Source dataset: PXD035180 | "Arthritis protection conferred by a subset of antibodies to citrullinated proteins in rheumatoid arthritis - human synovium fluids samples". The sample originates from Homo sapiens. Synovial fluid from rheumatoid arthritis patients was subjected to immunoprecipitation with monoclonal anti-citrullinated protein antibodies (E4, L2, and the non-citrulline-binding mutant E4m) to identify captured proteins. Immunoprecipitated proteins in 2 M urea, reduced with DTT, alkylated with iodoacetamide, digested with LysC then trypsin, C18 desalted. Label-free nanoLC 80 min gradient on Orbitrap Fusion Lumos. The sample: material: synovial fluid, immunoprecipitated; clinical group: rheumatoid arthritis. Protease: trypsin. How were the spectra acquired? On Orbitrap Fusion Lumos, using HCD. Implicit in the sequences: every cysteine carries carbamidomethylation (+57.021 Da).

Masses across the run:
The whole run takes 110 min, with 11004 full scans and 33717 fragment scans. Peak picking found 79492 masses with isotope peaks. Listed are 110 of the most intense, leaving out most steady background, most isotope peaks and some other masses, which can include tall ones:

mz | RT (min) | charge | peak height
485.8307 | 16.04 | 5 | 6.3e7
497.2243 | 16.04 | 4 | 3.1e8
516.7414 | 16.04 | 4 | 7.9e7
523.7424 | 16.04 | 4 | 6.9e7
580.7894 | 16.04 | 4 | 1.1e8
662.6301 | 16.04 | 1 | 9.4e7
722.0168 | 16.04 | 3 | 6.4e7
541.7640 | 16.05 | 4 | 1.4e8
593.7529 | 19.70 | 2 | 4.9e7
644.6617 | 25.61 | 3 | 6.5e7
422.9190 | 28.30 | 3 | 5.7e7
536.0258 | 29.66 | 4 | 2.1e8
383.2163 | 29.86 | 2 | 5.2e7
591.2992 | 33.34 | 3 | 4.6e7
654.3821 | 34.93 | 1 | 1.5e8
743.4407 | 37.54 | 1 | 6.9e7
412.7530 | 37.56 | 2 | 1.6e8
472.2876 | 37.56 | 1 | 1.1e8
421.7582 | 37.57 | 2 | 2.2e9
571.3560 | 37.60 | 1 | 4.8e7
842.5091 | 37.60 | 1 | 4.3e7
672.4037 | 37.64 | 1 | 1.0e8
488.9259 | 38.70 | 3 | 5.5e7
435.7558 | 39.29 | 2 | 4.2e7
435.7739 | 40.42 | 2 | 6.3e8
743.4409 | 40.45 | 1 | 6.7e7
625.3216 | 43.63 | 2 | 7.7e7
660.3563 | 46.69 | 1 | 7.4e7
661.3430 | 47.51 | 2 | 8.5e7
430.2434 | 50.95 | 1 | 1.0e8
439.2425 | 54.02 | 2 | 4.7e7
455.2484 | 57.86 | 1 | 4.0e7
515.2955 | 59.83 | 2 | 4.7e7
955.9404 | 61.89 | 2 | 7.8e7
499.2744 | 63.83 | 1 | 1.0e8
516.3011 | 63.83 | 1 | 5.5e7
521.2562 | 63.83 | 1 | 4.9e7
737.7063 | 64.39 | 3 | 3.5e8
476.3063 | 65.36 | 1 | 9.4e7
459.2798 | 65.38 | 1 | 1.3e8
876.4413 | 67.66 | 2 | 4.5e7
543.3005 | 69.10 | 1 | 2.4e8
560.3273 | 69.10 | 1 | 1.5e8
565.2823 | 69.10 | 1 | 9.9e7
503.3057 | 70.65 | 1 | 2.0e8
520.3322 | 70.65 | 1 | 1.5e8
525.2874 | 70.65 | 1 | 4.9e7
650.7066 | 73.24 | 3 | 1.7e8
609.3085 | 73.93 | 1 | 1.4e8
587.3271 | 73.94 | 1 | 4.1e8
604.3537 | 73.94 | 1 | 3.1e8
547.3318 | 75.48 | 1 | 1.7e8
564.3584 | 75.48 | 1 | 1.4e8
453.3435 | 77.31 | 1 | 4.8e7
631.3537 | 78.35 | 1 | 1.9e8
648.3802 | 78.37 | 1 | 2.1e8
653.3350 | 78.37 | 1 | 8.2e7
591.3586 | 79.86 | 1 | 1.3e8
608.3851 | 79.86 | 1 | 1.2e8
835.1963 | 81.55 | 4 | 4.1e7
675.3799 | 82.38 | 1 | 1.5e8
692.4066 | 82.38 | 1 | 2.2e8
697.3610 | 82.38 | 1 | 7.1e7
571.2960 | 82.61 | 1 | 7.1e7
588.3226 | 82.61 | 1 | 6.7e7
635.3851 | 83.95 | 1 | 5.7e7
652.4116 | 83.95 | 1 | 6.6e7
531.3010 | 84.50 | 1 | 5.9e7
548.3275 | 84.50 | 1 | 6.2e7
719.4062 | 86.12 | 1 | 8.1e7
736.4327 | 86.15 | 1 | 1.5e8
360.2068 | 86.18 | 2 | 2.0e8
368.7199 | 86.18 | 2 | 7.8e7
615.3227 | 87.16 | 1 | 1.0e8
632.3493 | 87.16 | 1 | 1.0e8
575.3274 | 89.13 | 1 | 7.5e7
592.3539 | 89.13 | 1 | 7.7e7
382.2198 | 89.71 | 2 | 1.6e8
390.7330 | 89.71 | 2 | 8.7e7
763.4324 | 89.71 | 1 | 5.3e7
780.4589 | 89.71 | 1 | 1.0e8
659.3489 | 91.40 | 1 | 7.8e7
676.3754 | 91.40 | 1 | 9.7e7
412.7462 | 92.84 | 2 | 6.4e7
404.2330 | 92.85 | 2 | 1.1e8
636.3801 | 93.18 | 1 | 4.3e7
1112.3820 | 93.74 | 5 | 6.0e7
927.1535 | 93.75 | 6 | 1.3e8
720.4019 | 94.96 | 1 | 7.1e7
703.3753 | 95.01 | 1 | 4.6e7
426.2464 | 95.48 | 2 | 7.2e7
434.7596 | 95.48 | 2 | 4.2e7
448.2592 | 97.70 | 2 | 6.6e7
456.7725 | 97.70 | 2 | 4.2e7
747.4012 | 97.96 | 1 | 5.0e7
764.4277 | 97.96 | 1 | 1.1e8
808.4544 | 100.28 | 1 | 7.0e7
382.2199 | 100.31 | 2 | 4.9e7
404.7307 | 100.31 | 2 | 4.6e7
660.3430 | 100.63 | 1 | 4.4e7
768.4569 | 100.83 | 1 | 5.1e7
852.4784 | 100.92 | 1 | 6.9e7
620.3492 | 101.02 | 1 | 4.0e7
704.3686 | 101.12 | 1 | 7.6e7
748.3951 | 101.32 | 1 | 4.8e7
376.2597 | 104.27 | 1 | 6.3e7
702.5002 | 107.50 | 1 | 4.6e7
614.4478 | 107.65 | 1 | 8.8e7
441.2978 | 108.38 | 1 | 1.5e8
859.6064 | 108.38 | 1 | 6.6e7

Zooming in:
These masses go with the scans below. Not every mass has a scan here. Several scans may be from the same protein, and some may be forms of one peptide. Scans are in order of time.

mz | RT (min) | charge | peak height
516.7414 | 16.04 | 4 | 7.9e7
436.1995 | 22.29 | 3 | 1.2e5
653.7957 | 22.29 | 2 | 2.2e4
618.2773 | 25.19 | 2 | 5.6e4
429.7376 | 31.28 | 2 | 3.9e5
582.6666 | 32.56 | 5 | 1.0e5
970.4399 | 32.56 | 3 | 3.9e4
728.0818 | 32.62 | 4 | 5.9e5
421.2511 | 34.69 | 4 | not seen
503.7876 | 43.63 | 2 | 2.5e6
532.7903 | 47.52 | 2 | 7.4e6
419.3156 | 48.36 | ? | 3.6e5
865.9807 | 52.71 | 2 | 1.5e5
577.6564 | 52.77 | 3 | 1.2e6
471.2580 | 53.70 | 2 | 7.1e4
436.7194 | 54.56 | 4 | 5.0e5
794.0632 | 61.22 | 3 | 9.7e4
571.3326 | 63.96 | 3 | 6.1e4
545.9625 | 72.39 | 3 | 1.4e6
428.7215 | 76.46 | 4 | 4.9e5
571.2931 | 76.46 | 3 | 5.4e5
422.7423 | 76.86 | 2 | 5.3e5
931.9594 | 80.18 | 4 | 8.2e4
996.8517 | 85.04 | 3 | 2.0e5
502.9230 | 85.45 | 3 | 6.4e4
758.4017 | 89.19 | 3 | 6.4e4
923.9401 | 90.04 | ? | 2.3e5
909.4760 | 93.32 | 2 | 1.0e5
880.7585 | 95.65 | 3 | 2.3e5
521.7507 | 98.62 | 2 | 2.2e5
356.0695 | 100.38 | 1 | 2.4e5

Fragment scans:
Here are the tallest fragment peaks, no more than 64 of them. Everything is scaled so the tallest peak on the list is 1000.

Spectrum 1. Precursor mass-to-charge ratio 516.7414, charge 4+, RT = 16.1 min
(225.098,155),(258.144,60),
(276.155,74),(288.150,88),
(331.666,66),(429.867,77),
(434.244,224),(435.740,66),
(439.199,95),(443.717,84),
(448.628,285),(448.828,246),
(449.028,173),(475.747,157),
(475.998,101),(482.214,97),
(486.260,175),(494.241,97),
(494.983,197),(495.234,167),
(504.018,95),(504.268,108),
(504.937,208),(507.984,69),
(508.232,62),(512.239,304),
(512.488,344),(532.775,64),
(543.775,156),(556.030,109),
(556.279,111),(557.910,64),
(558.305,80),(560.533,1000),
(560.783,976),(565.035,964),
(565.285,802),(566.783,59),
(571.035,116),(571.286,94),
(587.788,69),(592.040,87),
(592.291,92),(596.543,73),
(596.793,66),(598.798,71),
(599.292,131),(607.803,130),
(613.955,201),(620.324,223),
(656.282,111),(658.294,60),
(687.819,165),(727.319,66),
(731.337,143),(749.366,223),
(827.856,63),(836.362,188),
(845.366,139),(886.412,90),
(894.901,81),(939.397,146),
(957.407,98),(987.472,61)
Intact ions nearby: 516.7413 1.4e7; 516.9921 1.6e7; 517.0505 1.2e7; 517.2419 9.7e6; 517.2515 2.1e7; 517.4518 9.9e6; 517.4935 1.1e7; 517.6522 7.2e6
First choice: SHKSYSCQVTHEGSTVEK
Reliability: near certain, 99%
Could also be: n/a
Ions assigned:
276.155  y(2)
620.324  y(6)
749.366  y(7)
443.717  y(8)(2+)
987.472  y(9)
494.241  y(9)(2+)
543.775  y(10)(2+)
607.803  y(11)(2+)
687.819  y(12)(2+)
731.337  y(13)(2+)
613.955  y(16)(3+)
494.983  y(17)(4+)
225.098  b(2)
658.294  b(11)(2+)
439.199  b(11)(3+)
482.214  b(12)(3+)
845.366  b(15)(2+)
894.901  b(16)(2+)
258.144  y(2)-H2O
598.798  y(11)-H2O(2+)
599.292  y(11)-NH3(2+)
836.362  b(15)-H2O(2+)
512.239  precursor-H2O(4+)
512.488  precursor-NH3(4+)
495.234  y(17)(4+) M+1

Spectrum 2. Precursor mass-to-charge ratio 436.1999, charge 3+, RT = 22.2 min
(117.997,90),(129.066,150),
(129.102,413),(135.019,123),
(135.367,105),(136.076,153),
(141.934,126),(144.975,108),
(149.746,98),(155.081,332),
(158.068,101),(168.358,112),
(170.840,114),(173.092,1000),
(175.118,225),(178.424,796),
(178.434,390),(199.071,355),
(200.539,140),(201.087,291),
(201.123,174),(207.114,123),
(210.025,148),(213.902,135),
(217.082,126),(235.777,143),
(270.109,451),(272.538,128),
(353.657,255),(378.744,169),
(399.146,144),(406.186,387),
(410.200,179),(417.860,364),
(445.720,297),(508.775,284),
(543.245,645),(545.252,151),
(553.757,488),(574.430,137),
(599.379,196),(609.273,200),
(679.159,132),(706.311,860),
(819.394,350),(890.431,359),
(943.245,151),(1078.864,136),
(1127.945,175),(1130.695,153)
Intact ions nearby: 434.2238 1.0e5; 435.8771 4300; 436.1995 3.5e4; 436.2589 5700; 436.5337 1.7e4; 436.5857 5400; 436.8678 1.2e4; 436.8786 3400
First choice: AEDTALYHCAR
Reliability: near certain, 99%
Could also be: n/a
Ions assigned:
175.118  y(1)
406.186  y(3)
543.245  y(4)
706.311  y(5)
353.657  y(5)(2+)
819.394  y(6)
410.200  y(6)(2+)
890.431  y(7)
445.720  y(7)(2+)
553.757  y(9)(2+)
201.087  b(2)
609.273  y(10)-H2O(2+)
173.092  a(2)
199.071  internal DT-H2O
217.082  internal DT
136.076  immonium Y

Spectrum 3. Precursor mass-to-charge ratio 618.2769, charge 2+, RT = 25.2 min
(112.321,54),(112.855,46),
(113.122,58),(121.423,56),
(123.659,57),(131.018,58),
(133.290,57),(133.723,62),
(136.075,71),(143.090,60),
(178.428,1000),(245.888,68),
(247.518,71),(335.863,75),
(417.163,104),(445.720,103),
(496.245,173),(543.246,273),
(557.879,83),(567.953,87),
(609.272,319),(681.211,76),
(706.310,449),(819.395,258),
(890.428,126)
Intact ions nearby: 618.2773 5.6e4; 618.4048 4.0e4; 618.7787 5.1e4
Against scan 2, the neutral mass is about 71.04 Da lighter. Shared peaks include scan 2's y(4), y(5), y(6), y(7) and y(7)(2+).
First choice: EDTALYHCAR
Reliability: near certain, 99%
Could also be: n/a
Ions assigned:
543.246  y(4)
706.310  y(5)
819.395  y(6)
890.428  y(7)
445.720  y(7)(2+)
496.245  y(8)(2+)
417.163  b(4)
609.272  precursor-H2O(2+)
136.075  immonium Y

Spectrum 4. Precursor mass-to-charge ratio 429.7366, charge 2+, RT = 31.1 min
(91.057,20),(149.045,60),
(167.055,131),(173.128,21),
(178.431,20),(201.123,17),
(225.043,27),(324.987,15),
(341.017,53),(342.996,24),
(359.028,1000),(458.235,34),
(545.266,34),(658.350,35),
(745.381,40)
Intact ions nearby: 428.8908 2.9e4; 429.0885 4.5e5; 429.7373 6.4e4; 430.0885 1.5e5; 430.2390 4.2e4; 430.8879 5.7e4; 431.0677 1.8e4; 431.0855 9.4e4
First choice: LSLSPGER
Reliability: very likely, 90%
Could also be: n/a
Ions assigned:
458.235  y(4)
545.266  y(5)
658.350  y(6)
745.381  y(7)
201.123  b(2)
173.128  a(2)

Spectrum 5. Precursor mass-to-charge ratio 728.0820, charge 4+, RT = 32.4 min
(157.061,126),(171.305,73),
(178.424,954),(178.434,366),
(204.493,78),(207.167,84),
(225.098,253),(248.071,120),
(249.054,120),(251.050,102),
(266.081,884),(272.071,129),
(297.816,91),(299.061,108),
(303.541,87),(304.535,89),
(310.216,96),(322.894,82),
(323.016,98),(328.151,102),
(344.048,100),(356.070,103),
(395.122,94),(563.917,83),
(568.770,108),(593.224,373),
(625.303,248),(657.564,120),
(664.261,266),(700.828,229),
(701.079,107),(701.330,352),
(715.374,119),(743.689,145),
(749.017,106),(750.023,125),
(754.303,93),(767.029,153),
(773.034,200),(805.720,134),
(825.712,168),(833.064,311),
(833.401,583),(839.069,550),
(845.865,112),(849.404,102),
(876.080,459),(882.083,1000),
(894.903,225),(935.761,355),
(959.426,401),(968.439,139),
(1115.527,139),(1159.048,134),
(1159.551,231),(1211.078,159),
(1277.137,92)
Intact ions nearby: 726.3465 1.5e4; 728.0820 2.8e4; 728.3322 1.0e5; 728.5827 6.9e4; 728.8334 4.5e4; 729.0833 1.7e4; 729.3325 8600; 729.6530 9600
First choice: SHKSYSCQVTHEGSTVEKTVAPTECS
Reliability: very likely, 90%
Could also be: n/a
Ions assigned:
266.081  y(2)
395.122  y(3)
593.224  y(5)
664.261  y(6)
225.098  b(2)
563.917  b(15)(3+)
894.903  b(16)(2+)
959.426  b(17)(2+)
1159.048  b(21)(2+)
773.034  b(21)(3+)
839.069  b(23)(3+)
882.083  b(24)(3+)
248.071  y(2)-H2O
328.151  internal PTE
1159.551  b(21)(2+) M+1

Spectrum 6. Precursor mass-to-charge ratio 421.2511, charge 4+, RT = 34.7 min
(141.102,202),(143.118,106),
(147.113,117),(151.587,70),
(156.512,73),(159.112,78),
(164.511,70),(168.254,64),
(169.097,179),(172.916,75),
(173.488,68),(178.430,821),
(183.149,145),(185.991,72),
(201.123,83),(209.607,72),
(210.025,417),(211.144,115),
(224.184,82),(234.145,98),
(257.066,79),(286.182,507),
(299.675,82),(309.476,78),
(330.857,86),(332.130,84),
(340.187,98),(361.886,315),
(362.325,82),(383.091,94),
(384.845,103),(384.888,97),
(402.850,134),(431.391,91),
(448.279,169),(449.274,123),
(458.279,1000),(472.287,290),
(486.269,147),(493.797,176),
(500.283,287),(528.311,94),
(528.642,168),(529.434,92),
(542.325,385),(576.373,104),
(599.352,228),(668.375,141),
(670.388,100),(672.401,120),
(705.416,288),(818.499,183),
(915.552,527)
First choice: VSNKGLPAPIEKTISK
Reliability: near certain, 99%
Could also be: n/a
Ions assigned:
147.113  y(1)
234.145  y(2)
448.279  y(4)
576.373  y(5)
705.416  y(6)
818.499  y(7)
915.552  y(8)
458.279  y(8)(2+)
493.797  y(9)(2+)
542.325  y(10)(2+)
361.886  y(10)(3+)
528.311  y(15)(3+)
486.269  b(5)
599.352  b(6)
449.274  y(8)-H2O(2+)
169.097  b(2)-H2O
159.112  a(2)
183.149  internal LP-CO
201.123  internal IS
211.144  internal LP
340.187  internal PIE
528.642  y(15)(3+) M+1

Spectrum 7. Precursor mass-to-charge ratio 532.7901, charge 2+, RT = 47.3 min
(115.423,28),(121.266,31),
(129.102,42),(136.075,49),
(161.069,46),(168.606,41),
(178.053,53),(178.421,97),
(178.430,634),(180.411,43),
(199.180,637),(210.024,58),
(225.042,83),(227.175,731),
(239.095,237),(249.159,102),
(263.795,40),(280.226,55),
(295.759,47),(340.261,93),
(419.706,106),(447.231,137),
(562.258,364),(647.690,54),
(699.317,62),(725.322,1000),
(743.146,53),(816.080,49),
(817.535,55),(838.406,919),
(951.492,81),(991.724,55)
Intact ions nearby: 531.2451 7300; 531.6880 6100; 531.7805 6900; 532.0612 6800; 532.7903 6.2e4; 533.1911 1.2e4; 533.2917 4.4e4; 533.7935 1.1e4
First choice: LLIYDASNR
Reliability: near certain, 99%
Could also be: n/a
Ions assigned:
447.231  y(4)
562.258  y(5)
725.322  y(6)
838.406  y(7)
419.706  y(7)(2+)
951.492  y(8)
227.175  b(2)
340.261  b(3)
199.180  a(2)
136.075  immonium Y

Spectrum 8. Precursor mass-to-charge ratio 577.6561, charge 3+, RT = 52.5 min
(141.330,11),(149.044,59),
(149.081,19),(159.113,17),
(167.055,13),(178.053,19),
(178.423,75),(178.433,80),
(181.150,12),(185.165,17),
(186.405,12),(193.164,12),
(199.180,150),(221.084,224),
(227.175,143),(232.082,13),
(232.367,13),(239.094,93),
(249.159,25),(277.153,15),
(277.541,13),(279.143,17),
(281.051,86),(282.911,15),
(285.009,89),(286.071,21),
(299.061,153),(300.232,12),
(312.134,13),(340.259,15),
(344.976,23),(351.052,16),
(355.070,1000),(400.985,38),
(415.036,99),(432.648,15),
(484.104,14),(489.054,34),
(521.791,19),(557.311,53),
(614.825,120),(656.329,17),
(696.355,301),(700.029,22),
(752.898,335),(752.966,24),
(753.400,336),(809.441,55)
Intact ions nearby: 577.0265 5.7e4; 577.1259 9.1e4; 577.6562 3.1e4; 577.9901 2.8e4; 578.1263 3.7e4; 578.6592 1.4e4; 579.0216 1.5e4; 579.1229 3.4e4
Compared with scan 7, this peptide measures about 666.38 Da heavier. The peaks in common include scan 7's b(2) and b(3). Moved by the same mass, divided by the ion's charge: that scan's y(7)(2+) to 752.898 (y(14)(2+) here).
First choice: LLIYDASNRATGIPAR
Reliability: very likely, 90%
Could also be: n/a
Ions assigned:
521.791  y(10)(2+)
557.311  y(11)(2+)
614.825  y(12)(2+)
696.355  y(13)(2+)
752.898  y(14)(2+)
809.441  y(15)(2+)
227.175  b(2)
340.259  b(3)
199.180  a(2)
753.400  y(14)(2+) M+1

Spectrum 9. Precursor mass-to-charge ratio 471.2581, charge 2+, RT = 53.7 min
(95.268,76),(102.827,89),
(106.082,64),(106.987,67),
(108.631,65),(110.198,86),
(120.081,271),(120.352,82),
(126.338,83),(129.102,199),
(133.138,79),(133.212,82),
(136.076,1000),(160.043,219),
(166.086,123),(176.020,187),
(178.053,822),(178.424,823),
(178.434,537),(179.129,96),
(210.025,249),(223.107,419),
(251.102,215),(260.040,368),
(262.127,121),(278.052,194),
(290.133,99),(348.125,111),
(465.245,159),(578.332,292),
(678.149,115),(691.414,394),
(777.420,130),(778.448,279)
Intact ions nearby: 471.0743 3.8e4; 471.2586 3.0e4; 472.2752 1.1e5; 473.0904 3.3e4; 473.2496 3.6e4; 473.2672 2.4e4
First choice: YSLIKGNF
Reliability: near certain, 99%
Could also be: n/a
Ions assigned:
166.086  y(1)
465.245  y(4)
578.332  y(5)
691.414  y(6)
778.448  y(7)
251.102  b(2)
223.107  a(2)
120.081  immonium F
136.076  immonium Y

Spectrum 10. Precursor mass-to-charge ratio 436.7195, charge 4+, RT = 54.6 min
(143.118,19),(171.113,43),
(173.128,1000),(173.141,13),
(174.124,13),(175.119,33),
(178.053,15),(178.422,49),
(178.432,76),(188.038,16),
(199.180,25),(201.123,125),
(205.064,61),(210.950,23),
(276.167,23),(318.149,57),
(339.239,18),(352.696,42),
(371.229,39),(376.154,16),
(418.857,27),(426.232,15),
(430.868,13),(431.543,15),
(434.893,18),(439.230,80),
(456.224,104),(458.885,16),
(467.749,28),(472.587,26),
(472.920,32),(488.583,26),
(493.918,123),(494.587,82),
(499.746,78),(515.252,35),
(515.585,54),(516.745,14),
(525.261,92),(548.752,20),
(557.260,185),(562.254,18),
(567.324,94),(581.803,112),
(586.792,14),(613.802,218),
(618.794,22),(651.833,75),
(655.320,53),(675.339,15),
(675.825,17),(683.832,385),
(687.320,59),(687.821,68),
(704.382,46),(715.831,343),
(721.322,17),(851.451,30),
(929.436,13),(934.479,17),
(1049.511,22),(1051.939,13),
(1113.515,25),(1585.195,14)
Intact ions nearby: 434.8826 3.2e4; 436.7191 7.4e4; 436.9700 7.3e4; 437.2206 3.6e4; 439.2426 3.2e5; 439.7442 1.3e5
First choice: SIIGM(ox)IDM(ox)FHKYTR
Reliability: near certain, 99%
Could also be: n/a
Ions assigned:
175.119  y(1)
276.167  y(2)
439.230  y(3)
567.324  y(4)
704.382  y(5)
352.696  y(5)(2+)
851.451  y(6)
426.232  y(6)(2+)
499.746  y(7)(2+)
1113.515  y(8)
557.260  y(8)(2+)
613.802  y(9)(2+)
687.320  y(10)(2+)
715.831  y(11)(2+)
515.252  y(12)(3+)
201.123  b(2)
371.229  b(4)
467.749  y(7)-CH4SO(2+)
1049.511  y(8)-CH4SO
525.261  y(8)-CH4SO(2+)
548.752  y(8)-NH3(2+)
581.803  y(9)-CH4SO(2+)
655.320  y(10)-CH4SO(2+)
683.832  y(11)-CH4SO(2+)
173.128  a(2)
143.118  internal IG-CO
171.113  internal IG
205.064  internal GM(ox)
318.149  internal IGM(ox)
376.154  internal M(ox)ID
515.585  y(12)(3+) M+1
687.821  y(10)(2+) M+1

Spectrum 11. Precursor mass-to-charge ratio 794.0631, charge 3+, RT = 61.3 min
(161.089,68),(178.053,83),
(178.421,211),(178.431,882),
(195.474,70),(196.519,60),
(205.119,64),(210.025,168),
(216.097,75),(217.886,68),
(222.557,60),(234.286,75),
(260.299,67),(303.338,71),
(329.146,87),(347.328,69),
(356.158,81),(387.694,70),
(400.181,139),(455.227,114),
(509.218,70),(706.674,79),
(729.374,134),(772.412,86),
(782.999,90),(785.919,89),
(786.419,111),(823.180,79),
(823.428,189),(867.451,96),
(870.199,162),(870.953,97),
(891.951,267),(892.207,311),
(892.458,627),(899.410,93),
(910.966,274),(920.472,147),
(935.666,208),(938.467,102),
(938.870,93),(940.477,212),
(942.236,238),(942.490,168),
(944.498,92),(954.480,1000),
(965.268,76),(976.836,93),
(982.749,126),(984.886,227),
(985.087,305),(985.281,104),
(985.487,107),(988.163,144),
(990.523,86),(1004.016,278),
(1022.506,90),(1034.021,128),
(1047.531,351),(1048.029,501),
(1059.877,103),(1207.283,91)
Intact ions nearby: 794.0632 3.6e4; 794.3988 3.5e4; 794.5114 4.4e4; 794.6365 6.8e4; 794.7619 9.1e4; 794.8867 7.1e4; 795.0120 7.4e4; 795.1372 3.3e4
First choice: no reliable match

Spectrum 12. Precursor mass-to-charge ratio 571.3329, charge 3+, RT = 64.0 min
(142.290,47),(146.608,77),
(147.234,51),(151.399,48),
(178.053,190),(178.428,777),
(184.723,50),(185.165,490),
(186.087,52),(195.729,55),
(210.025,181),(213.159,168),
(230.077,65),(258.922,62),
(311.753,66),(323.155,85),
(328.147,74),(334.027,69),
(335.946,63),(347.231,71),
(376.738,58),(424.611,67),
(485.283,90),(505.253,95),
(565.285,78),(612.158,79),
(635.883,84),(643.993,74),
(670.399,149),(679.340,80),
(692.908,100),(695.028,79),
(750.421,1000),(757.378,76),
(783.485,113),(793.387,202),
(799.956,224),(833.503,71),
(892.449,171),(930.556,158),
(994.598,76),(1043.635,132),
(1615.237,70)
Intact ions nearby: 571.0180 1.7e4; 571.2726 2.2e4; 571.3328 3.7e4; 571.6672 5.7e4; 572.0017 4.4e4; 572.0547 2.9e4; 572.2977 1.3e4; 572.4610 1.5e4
First choice: IVDNNILFLGKVNRP
Reliability: near certain, 99%
Could also be: n/a
Ions assigned:
485.283  y(4)
670.399  y(6)
783.485  y(7)
930.556  y(8)
1043.635  y(9)
635.883  y(11)(2+)
692.908  y(12)(2+)
750.421  y(13)(2+)
799.956  y(14)(2+)
213.159  b(2)
185.165  a(2)
230.077  internal DN

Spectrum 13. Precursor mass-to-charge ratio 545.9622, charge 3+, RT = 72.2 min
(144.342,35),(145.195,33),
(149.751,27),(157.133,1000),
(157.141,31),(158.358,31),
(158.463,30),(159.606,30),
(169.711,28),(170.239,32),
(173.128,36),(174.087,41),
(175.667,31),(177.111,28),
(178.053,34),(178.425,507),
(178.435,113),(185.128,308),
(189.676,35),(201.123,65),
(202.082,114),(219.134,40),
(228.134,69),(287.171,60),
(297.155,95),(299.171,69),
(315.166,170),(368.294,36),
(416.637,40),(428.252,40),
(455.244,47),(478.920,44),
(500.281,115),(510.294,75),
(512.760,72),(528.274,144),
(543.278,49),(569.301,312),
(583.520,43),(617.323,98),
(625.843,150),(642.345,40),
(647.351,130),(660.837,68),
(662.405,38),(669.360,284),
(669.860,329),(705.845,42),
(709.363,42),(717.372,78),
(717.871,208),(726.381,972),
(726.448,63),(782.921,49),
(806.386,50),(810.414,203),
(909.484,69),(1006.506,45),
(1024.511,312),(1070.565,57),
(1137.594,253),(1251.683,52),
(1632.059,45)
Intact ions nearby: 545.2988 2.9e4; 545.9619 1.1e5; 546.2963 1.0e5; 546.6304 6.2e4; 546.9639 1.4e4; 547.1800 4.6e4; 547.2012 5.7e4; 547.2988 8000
First choice: ALNSIIDVYHKYSL
Reliability: near certain, 99%
Could also be: n/a
Ions assigned:
219.134  y(2)
510.294  y(4)
647.351  y(5)
810.414  y(6)
909.484  y(7)
455.244  y(7)(2+)
1024.511  y(8)
512.760  y(8)(2+)
1137.594  y(9)
569.301  y(9)(2+)
625.843  y(10)(2+)
669.360  y(11)(2+)
726.381  y(12)(2+)
782.921  y(13)(2+)
185.128  b(2)
299.171  b(3)
201.123  y(2)-H2O
1006.506  y(8)-H2O
717.372  y(12)-H2O(2+)
717.871  y(12)-NH3(2+)
157.133  a(2)
174.087  internal NS-CO
202.082  internal NS
228.134  internal LN
297.155  internal LNS-H2O
315.166  internal LNS
428.252  internal LNSI
669.860  y(11)(2+) M+1

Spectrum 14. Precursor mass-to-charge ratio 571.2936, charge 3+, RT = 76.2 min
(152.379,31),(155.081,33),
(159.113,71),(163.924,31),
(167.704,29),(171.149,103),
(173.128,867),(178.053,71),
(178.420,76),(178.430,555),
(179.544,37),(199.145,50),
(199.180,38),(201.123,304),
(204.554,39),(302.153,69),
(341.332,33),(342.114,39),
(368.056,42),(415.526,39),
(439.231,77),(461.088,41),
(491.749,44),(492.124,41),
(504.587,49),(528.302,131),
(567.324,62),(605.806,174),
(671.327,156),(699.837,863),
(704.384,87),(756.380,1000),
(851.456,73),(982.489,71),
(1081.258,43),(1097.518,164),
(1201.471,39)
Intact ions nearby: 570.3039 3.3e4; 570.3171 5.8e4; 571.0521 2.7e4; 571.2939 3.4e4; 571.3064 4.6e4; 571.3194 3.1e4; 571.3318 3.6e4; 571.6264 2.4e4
Compared with scan 10, the neutral mass is about 31.99 Da lighter. Recurring here: scan 10's b(2), y(3), y(4), y(5) and y(6). Moved by the same mass, divided by the ion's charge: scan 10's y(10)(2+) to 671.327, y(11)(2+) to 699.837, y(12)(3+) to 504.587.
First choice: SIIGMIDMFHKYTR
Reliability: near certain, 99%
Could also be: n/a
Ions assigned:
439.231  y(3)
567.324  y(4)
704.384  y(5)
851.456  y(6)
982.489  y(7)
491.749  y(7)(2+)
1097.518  y(8)
605.806  y(9)(2+)
671.327  y(10)(2+)
699.837  y(11)(2+)
756.380  y(12)(2+)
504.587  y(12)(3+)
201.123  b(2)
173.128  a(2)
302.153  internal IGM

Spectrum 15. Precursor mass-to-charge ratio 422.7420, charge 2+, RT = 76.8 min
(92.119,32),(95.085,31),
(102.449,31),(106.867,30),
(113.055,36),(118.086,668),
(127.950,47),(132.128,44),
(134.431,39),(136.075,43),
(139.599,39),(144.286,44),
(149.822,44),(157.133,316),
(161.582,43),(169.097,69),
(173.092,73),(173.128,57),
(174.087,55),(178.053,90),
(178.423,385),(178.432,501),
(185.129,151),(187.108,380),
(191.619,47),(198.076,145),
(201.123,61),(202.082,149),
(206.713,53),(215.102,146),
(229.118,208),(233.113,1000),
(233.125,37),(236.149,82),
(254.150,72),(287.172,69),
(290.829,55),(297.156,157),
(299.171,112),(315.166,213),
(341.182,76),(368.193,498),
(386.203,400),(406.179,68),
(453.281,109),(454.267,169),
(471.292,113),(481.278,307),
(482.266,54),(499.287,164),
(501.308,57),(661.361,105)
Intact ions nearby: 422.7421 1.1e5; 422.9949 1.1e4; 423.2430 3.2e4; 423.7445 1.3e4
Compared with scan 13, the neutral mass is about 791.40 Da lighter. The peaks in common include that scan's b(2) and b(3). Shifted by that mass: that scan's y(7) to 118.086 (y(1) here), y(8) to 233.113 (y(2) here).
First choice: ALNSIIDV
Reliability: near certain, 99%
Could also be: n/a
Ions assigned:
118.086  y(1)
233.113  y(2)
185.129  b(2)
299.171  b(3)
386.203  b(4)
499.287  b(5)
215.102  y(2)-H2O
368.193  b(4)-H2O
481.278  b(5)-H2O
482.266  b(5)-NH3
157.133  a(2)
471.292  a(5)
173.128  internal SI-CO
174.087  internal NS-CO
201.123  internal SI
202.082  internal NS
229.118  internal ID
297.156  internal LNS-H2O
315.166  internal LNS

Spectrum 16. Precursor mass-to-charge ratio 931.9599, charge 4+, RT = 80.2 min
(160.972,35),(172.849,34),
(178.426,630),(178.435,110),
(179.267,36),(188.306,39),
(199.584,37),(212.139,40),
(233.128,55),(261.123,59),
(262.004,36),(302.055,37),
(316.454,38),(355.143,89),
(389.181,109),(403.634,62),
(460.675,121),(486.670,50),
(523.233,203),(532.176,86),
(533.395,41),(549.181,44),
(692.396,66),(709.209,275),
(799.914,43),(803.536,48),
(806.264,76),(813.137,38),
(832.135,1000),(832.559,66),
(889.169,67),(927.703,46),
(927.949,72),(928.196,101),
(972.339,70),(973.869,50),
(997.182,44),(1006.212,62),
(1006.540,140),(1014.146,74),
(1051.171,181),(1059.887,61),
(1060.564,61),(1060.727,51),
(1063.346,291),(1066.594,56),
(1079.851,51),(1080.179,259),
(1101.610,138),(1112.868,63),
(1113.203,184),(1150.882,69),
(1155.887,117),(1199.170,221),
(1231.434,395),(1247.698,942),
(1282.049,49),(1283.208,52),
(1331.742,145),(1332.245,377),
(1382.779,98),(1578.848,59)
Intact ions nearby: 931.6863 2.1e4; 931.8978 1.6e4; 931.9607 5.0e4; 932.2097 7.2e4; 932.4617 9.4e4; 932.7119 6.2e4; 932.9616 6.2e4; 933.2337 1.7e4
First choice: CCVECPPCPAPPVAGPSVFLFPPKPKDTLMISR
Reliability: very likely, 90%
Could also be: n/a
Ions assigned:
1382.779  y(12)
1199.170  y(22)(2+)
1247.698  y(23)(2+)
832.135  y(23)(3+)
1283.208  y(24)(2+)
1331.742  y(25)(2+)
1006.212  y(28)(3+)
549.181  b(4)
709.209  b(5)
806.264  b(6)
1063.346  b(8)
1231.434  b(10)
927.703  precursor-NH3(4+)
355.143  internal CPP
523.233  internal PPCPA
927.949  precursor-NH3(4+) M+1
928.196  precursor-NH3(4+) M+2
1006.540  y(28)(3+) M+1
1332.245  y(25)(2+) M+1

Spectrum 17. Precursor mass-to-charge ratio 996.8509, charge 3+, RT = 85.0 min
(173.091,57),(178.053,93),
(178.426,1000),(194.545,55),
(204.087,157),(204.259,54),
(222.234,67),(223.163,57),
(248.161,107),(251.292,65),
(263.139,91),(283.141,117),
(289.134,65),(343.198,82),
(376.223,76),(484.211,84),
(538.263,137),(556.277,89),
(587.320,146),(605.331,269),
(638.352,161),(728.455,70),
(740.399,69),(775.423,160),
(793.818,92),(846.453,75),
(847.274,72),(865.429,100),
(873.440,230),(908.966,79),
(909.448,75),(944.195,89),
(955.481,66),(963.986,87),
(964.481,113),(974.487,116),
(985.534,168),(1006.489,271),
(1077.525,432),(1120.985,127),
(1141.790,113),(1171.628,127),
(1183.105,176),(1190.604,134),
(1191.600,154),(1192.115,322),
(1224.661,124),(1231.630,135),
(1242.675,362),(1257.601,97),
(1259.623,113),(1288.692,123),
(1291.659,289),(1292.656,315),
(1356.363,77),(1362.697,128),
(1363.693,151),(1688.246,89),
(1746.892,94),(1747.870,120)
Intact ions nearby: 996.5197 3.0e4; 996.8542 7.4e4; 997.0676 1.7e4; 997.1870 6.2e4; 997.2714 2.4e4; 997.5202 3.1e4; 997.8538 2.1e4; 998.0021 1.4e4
First choice: no reliable match

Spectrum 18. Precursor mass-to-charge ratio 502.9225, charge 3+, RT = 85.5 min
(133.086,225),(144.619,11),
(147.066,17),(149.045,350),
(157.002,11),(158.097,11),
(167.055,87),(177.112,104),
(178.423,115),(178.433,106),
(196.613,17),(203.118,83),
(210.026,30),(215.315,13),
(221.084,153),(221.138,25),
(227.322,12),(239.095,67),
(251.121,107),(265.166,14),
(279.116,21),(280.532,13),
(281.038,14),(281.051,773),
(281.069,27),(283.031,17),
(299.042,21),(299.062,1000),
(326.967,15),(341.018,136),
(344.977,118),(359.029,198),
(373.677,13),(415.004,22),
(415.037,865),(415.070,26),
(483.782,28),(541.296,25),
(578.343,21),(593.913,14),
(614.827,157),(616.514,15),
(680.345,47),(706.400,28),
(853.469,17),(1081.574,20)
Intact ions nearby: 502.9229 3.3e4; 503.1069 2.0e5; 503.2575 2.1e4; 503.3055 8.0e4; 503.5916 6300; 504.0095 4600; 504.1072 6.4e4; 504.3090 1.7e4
First choice: FMFDLFQQFRK
Reliability: very likely, 90%
Could also be: n/a
Ions assigned:
578.343  y(4)
706.400  y(5)
853.469  y(6)
483.782  y(7)(2+)
1081.574  y(8)
541.296  y(8)(2+)
614.827  y(9)(2+)
680.345  y(10)(2+)
279.116  b(2)
251.121  a(2)

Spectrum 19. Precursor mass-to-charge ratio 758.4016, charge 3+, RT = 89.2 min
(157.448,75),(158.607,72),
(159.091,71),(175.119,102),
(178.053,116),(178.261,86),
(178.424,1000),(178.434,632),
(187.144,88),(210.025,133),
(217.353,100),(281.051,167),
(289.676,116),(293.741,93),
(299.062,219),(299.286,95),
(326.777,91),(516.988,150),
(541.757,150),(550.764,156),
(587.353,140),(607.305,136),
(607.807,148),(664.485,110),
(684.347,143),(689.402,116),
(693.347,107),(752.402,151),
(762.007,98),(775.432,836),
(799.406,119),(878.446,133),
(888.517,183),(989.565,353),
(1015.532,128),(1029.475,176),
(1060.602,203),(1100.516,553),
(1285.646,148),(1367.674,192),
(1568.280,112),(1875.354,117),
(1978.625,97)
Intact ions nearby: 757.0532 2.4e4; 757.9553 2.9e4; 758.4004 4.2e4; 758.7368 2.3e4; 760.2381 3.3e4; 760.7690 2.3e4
First choice: FVTHVSDWGALATISTLEAVR
Reliability: very likely, 90%
Could also be: n/a
Ions assigned:
175.119  y(1)
587.353  y(5)
775.432  y(7)
888.517  y(8)
989.565  y(9)
1060.602  y(10)
1029.475  b(9)
1100.516  b(10)
550.764  b(10)(2+)
607.305  b(11)(2+)
693.347  b(13)(2+)
541.757  b(10)-H2O(2+)
1367.674  b(13)-H2O
684.347  b(13)-H2O(2+)
752.402  precursor-H2O(3+)
159.091  immonium W
607.807  b(11)(2+) M+1

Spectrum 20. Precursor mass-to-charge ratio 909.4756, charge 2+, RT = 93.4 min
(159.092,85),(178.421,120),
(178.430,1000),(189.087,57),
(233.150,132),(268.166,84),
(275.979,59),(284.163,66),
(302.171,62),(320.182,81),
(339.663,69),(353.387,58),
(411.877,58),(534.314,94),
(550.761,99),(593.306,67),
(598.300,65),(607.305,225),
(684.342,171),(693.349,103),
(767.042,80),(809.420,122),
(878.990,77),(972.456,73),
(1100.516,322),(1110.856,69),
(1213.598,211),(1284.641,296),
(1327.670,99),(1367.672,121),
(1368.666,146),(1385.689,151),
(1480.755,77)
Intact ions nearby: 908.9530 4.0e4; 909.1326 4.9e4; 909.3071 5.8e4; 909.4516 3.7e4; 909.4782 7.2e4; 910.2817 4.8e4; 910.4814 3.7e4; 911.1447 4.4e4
Against scan 19, this peptide measures about 455.25 Da lighter. Recurring here: scan 19's b(10), b(10)(2+), b(11)(2+) and b(13)(2+). Shifted by that mass: scan 19's y(7) to 320.182 (y(3) here), y(9) to 534.314 (y(5) here).
First choice: FVTHVSDWGALATISTL
Reliability: very likely, 90%
Could also be: n/a
Ions assigned:
233.150  y(2)
320.182  y(3)
534.314  y(5)
972.456  b(8)
1100.516  b(10)
550.761  b(10)(2+)
1213.598  b(11)
607.305  b(11)(2+)
1284.641  b(12)
1385.689  b(13)
693.349  b(13)(2+)
302.171  y(3)-H2O
598.300  b(11)-H2O(2+)
1367.672  b(13)-H2O
684.342  b(13)-H2O(2+)
1480.755  b(14)-H2O
189.087  internal ST
159.092  immonium W
1368.666  b(13)-H2O M+1

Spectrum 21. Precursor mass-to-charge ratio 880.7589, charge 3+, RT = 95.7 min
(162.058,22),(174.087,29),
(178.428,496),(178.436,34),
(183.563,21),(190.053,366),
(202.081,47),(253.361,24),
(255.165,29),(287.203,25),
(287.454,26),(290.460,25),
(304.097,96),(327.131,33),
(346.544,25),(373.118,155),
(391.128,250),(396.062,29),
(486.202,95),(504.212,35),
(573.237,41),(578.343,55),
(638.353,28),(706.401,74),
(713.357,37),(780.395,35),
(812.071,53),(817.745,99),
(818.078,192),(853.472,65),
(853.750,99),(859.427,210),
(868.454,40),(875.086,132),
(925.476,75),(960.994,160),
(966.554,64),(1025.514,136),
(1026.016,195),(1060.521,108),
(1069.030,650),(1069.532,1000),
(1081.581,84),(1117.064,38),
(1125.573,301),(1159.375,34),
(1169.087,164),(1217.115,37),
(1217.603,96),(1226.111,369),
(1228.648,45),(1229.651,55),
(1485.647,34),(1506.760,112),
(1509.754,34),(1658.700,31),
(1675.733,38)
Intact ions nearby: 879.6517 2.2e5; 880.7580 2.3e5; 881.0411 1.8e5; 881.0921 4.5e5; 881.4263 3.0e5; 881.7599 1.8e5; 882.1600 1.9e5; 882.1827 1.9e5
Compared with scan 18, the neutral mass is about 1133.51 Da heavier. Recurring here: that scan's y(4), y(5), y(6) and y(8).
First choice: (ac)-M(ox)NSLSEANTKFMFDLFQQFRK
Reliability: near certain, 99%
Could also be: n/a
Ions assigned:
578.343  y(4)
706.401  y(5)
853.472  y(6)
966.554  y(7)
1081.581  y(8)
1228.648  y(9)
1506.760  y(11)
868.454  y(13)(2+)
925.476  y(14)(2+)
960.994  y(15)(2+)
1025.514  y(16)(2+)
1069.030  y(17)(2+)
1125.573  y(18)(2+)
1169.087  y(19)(2+)
1226.111  y(20)(2+)
817.745  y(20)(3+)
190.053  b(1)
304.097  b(2)
391.128  b(3)
504.212  b(4)
1060.521  y(17)-NH3(2+)
1117.064  y(18)-NH3(2+)
1217.115  y(20)-H2O(2+)
1217.603  y(20)-NH3(2+)
327.131  b(3)-CH4SO
373.118  b(3)-H2O
486.202  b(4)-H2O
573.237  b(5)-H2O
162.058  a(1)
859.427  precursor-CH4SO(3+)
875.086  precursor-NH3(3+)
174.087  internal NS-CO
202.081  internal NS
818.078  y(20)(3+) M+1
1026.016  y(16)(2+) M+1
1069.532  y(17)(2+) M+1
1229.651  y(9) M+1

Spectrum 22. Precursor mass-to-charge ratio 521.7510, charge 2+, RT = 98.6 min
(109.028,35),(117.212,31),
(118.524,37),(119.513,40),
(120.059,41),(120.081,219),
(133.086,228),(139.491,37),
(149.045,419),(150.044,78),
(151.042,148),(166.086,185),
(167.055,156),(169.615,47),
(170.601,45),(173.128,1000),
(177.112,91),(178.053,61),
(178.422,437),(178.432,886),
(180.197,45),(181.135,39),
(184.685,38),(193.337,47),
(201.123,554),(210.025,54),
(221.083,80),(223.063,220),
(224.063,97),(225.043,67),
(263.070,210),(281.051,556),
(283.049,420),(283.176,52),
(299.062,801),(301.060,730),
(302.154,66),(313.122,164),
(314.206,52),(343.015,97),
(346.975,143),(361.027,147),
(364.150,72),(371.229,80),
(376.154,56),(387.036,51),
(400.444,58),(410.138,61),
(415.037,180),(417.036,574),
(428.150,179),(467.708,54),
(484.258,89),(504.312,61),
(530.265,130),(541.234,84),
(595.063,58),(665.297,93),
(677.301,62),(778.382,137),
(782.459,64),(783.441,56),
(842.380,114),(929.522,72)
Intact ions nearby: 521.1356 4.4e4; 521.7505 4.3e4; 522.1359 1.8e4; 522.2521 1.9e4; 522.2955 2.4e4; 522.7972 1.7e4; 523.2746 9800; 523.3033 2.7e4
Compared with scan 14, the neutral mass is about 669.37 Da lighter. Shared peaks include that scan's b(2). Moved by the same mass: that scan's y(7) to 313.122 (y(2) here), y(8) to 428.150 (y(3) here).
First choice: SIIGMIDM(ox)F
Reliability: near certain, 99%
Could also be: n/a
Ions assigned:
166.086  y(1)
313.122  y(2)
428.150  y(3)
541.234  y(4)
842.380  y(7)
201.123  b(2)
314.206  b(3)
371.229  b(4)
364.150  y(3)-CH4SO
410.138  y(3)-H2O
665.297  y(6)-CH4SO
778.382  y(7)-CH4SO
484.258  b(5)-H2O
173.128  a(2)
302.154  internal IGM
376.154  internal IDM(ox)
120.081  immonium F

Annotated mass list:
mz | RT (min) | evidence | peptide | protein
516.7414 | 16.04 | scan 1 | SHKSYSCQVTHEGSTVEK | IGLC3
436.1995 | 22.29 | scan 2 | AEDTALYHCAR | IGHV3-20
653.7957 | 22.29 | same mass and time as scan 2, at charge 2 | AEDTALYHCAR | IGHV3-20
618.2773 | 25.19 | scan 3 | EDTALYHCAR | IGHV3-20
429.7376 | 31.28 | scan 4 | LSLSPGER | IGKV3-11 (or a close relative)
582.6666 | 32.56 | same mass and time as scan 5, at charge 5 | SHKSYSCQVTHEGSTVEKTVAPTECS | IGLC3
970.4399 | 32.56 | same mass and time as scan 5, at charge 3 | SHKSYSCQVTHEGSTVEKTVAPTECS | IGLC3
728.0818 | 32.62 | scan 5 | SHKSYSCQVTHEGSTVEKTVAPTECS | IGLC3
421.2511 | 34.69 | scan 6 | VSNKGLPAPIEKTISK | IGHG2
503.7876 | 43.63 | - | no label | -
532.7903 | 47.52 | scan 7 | LLIYDASNR | IGKV3-11 (or a close relative)
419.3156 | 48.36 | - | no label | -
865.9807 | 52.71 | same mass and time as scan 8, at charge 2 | LLIYDASNRATGIPAR | IGKV3-11 (or a close relative)
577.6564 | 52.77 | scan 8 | LLIYDASNRATGIPAR | IGKV3-11 (or a close relative)
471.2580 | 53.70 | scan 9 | YSLIKGNF | S100A8
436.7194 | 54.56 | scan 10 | SIIGM(ox)IDM(ox)FHKYTR | S100A7
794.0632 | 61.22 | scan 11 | no label | -
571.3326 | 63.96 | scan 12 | IVDNNILFLGKVNRP | SERPINA5
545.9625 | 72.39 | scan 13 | ALNSIIDVYHKYSL | S100A8
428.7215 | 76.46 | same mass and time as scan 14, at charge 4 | SIIGMIDMFHKYTR | S100A7
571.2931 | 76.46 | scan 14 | SIIGMIDMFHKYTR | S100A7
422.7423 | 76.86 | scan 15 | ALNSIIDV | S100A8
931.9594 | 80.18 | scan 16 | CCVECPPCPAPPVAGPSVFLFPPKPKDTLMISR | IGHG2
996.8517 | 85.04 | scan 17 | no label | -
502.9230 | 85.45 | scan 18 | FMFDLFQQFRK | SERPINB3 (or a close relative)
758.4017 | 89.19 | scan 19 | FVTHVSDWGALATISTLEAVR | CREG1
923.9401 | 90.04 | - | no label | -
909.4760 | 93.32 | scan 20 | FVTHVSDWGALATISTL | CREG1
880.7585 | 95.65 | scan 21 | (ac)-M(ox)NSLSEANTKFMFDLFQQFRK | SERPINB3 (or a close relative)
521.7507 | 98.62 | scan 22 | SIIGMIDM(ox)F | S100A7 (or a close relative)
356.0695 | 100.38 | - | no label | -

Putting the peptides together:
- Scans 1 and 5: 2 peptides of Immunoglobulin lambda constant 3 (IGLC3, P0DOY3). These scans cover residues 81-106 of its 106 residues.
- Scans 2 and 3: 2 peptides of Immunoglobulin heavy variable 3-20 (IGHV3-20, A0A0C4DH32). These scans cover residues 107-117 of its 117 residues.
- Scans 4, 7 and 8: 3 peptides of Immunoglobulin kappa variable 3-11 (IGKV3-11, P04433). These scans cover residues 31-38 and 66-81 of its 115 residues. Each could also come from a close relative.
- Scans 6 and 16: 2 peptides of Immunoglobulin heavy constant gamma 2 (IGHG2, P01859). These scans cover residues 102-134 and 202-217 of its 395 residues.
- Scans 9, 13 and 15: 3 peptides of Protein S100-A8 (S100A8, P05109). These scans cover residues 8-26 of its 93 residues.
- Scans 10, 14 and 22: 2 peptides of Protein S100-A7 (S100A7, P31151). These scans cover residues 9-22 of its 101 residues. 1 of the peptides could also come from a close relative.
- Scans 18 and 21: 2 peptides of Serpin B3 (SERPINB3, P29508). These scans cover residues 1-21 of its 390 residues. Each could also come from a close relative.
- Scans 19 and 20: 2 peptides of Protein CREG1 (CREG1, O75629). These scans cover residues 61-81 of its 220 residues.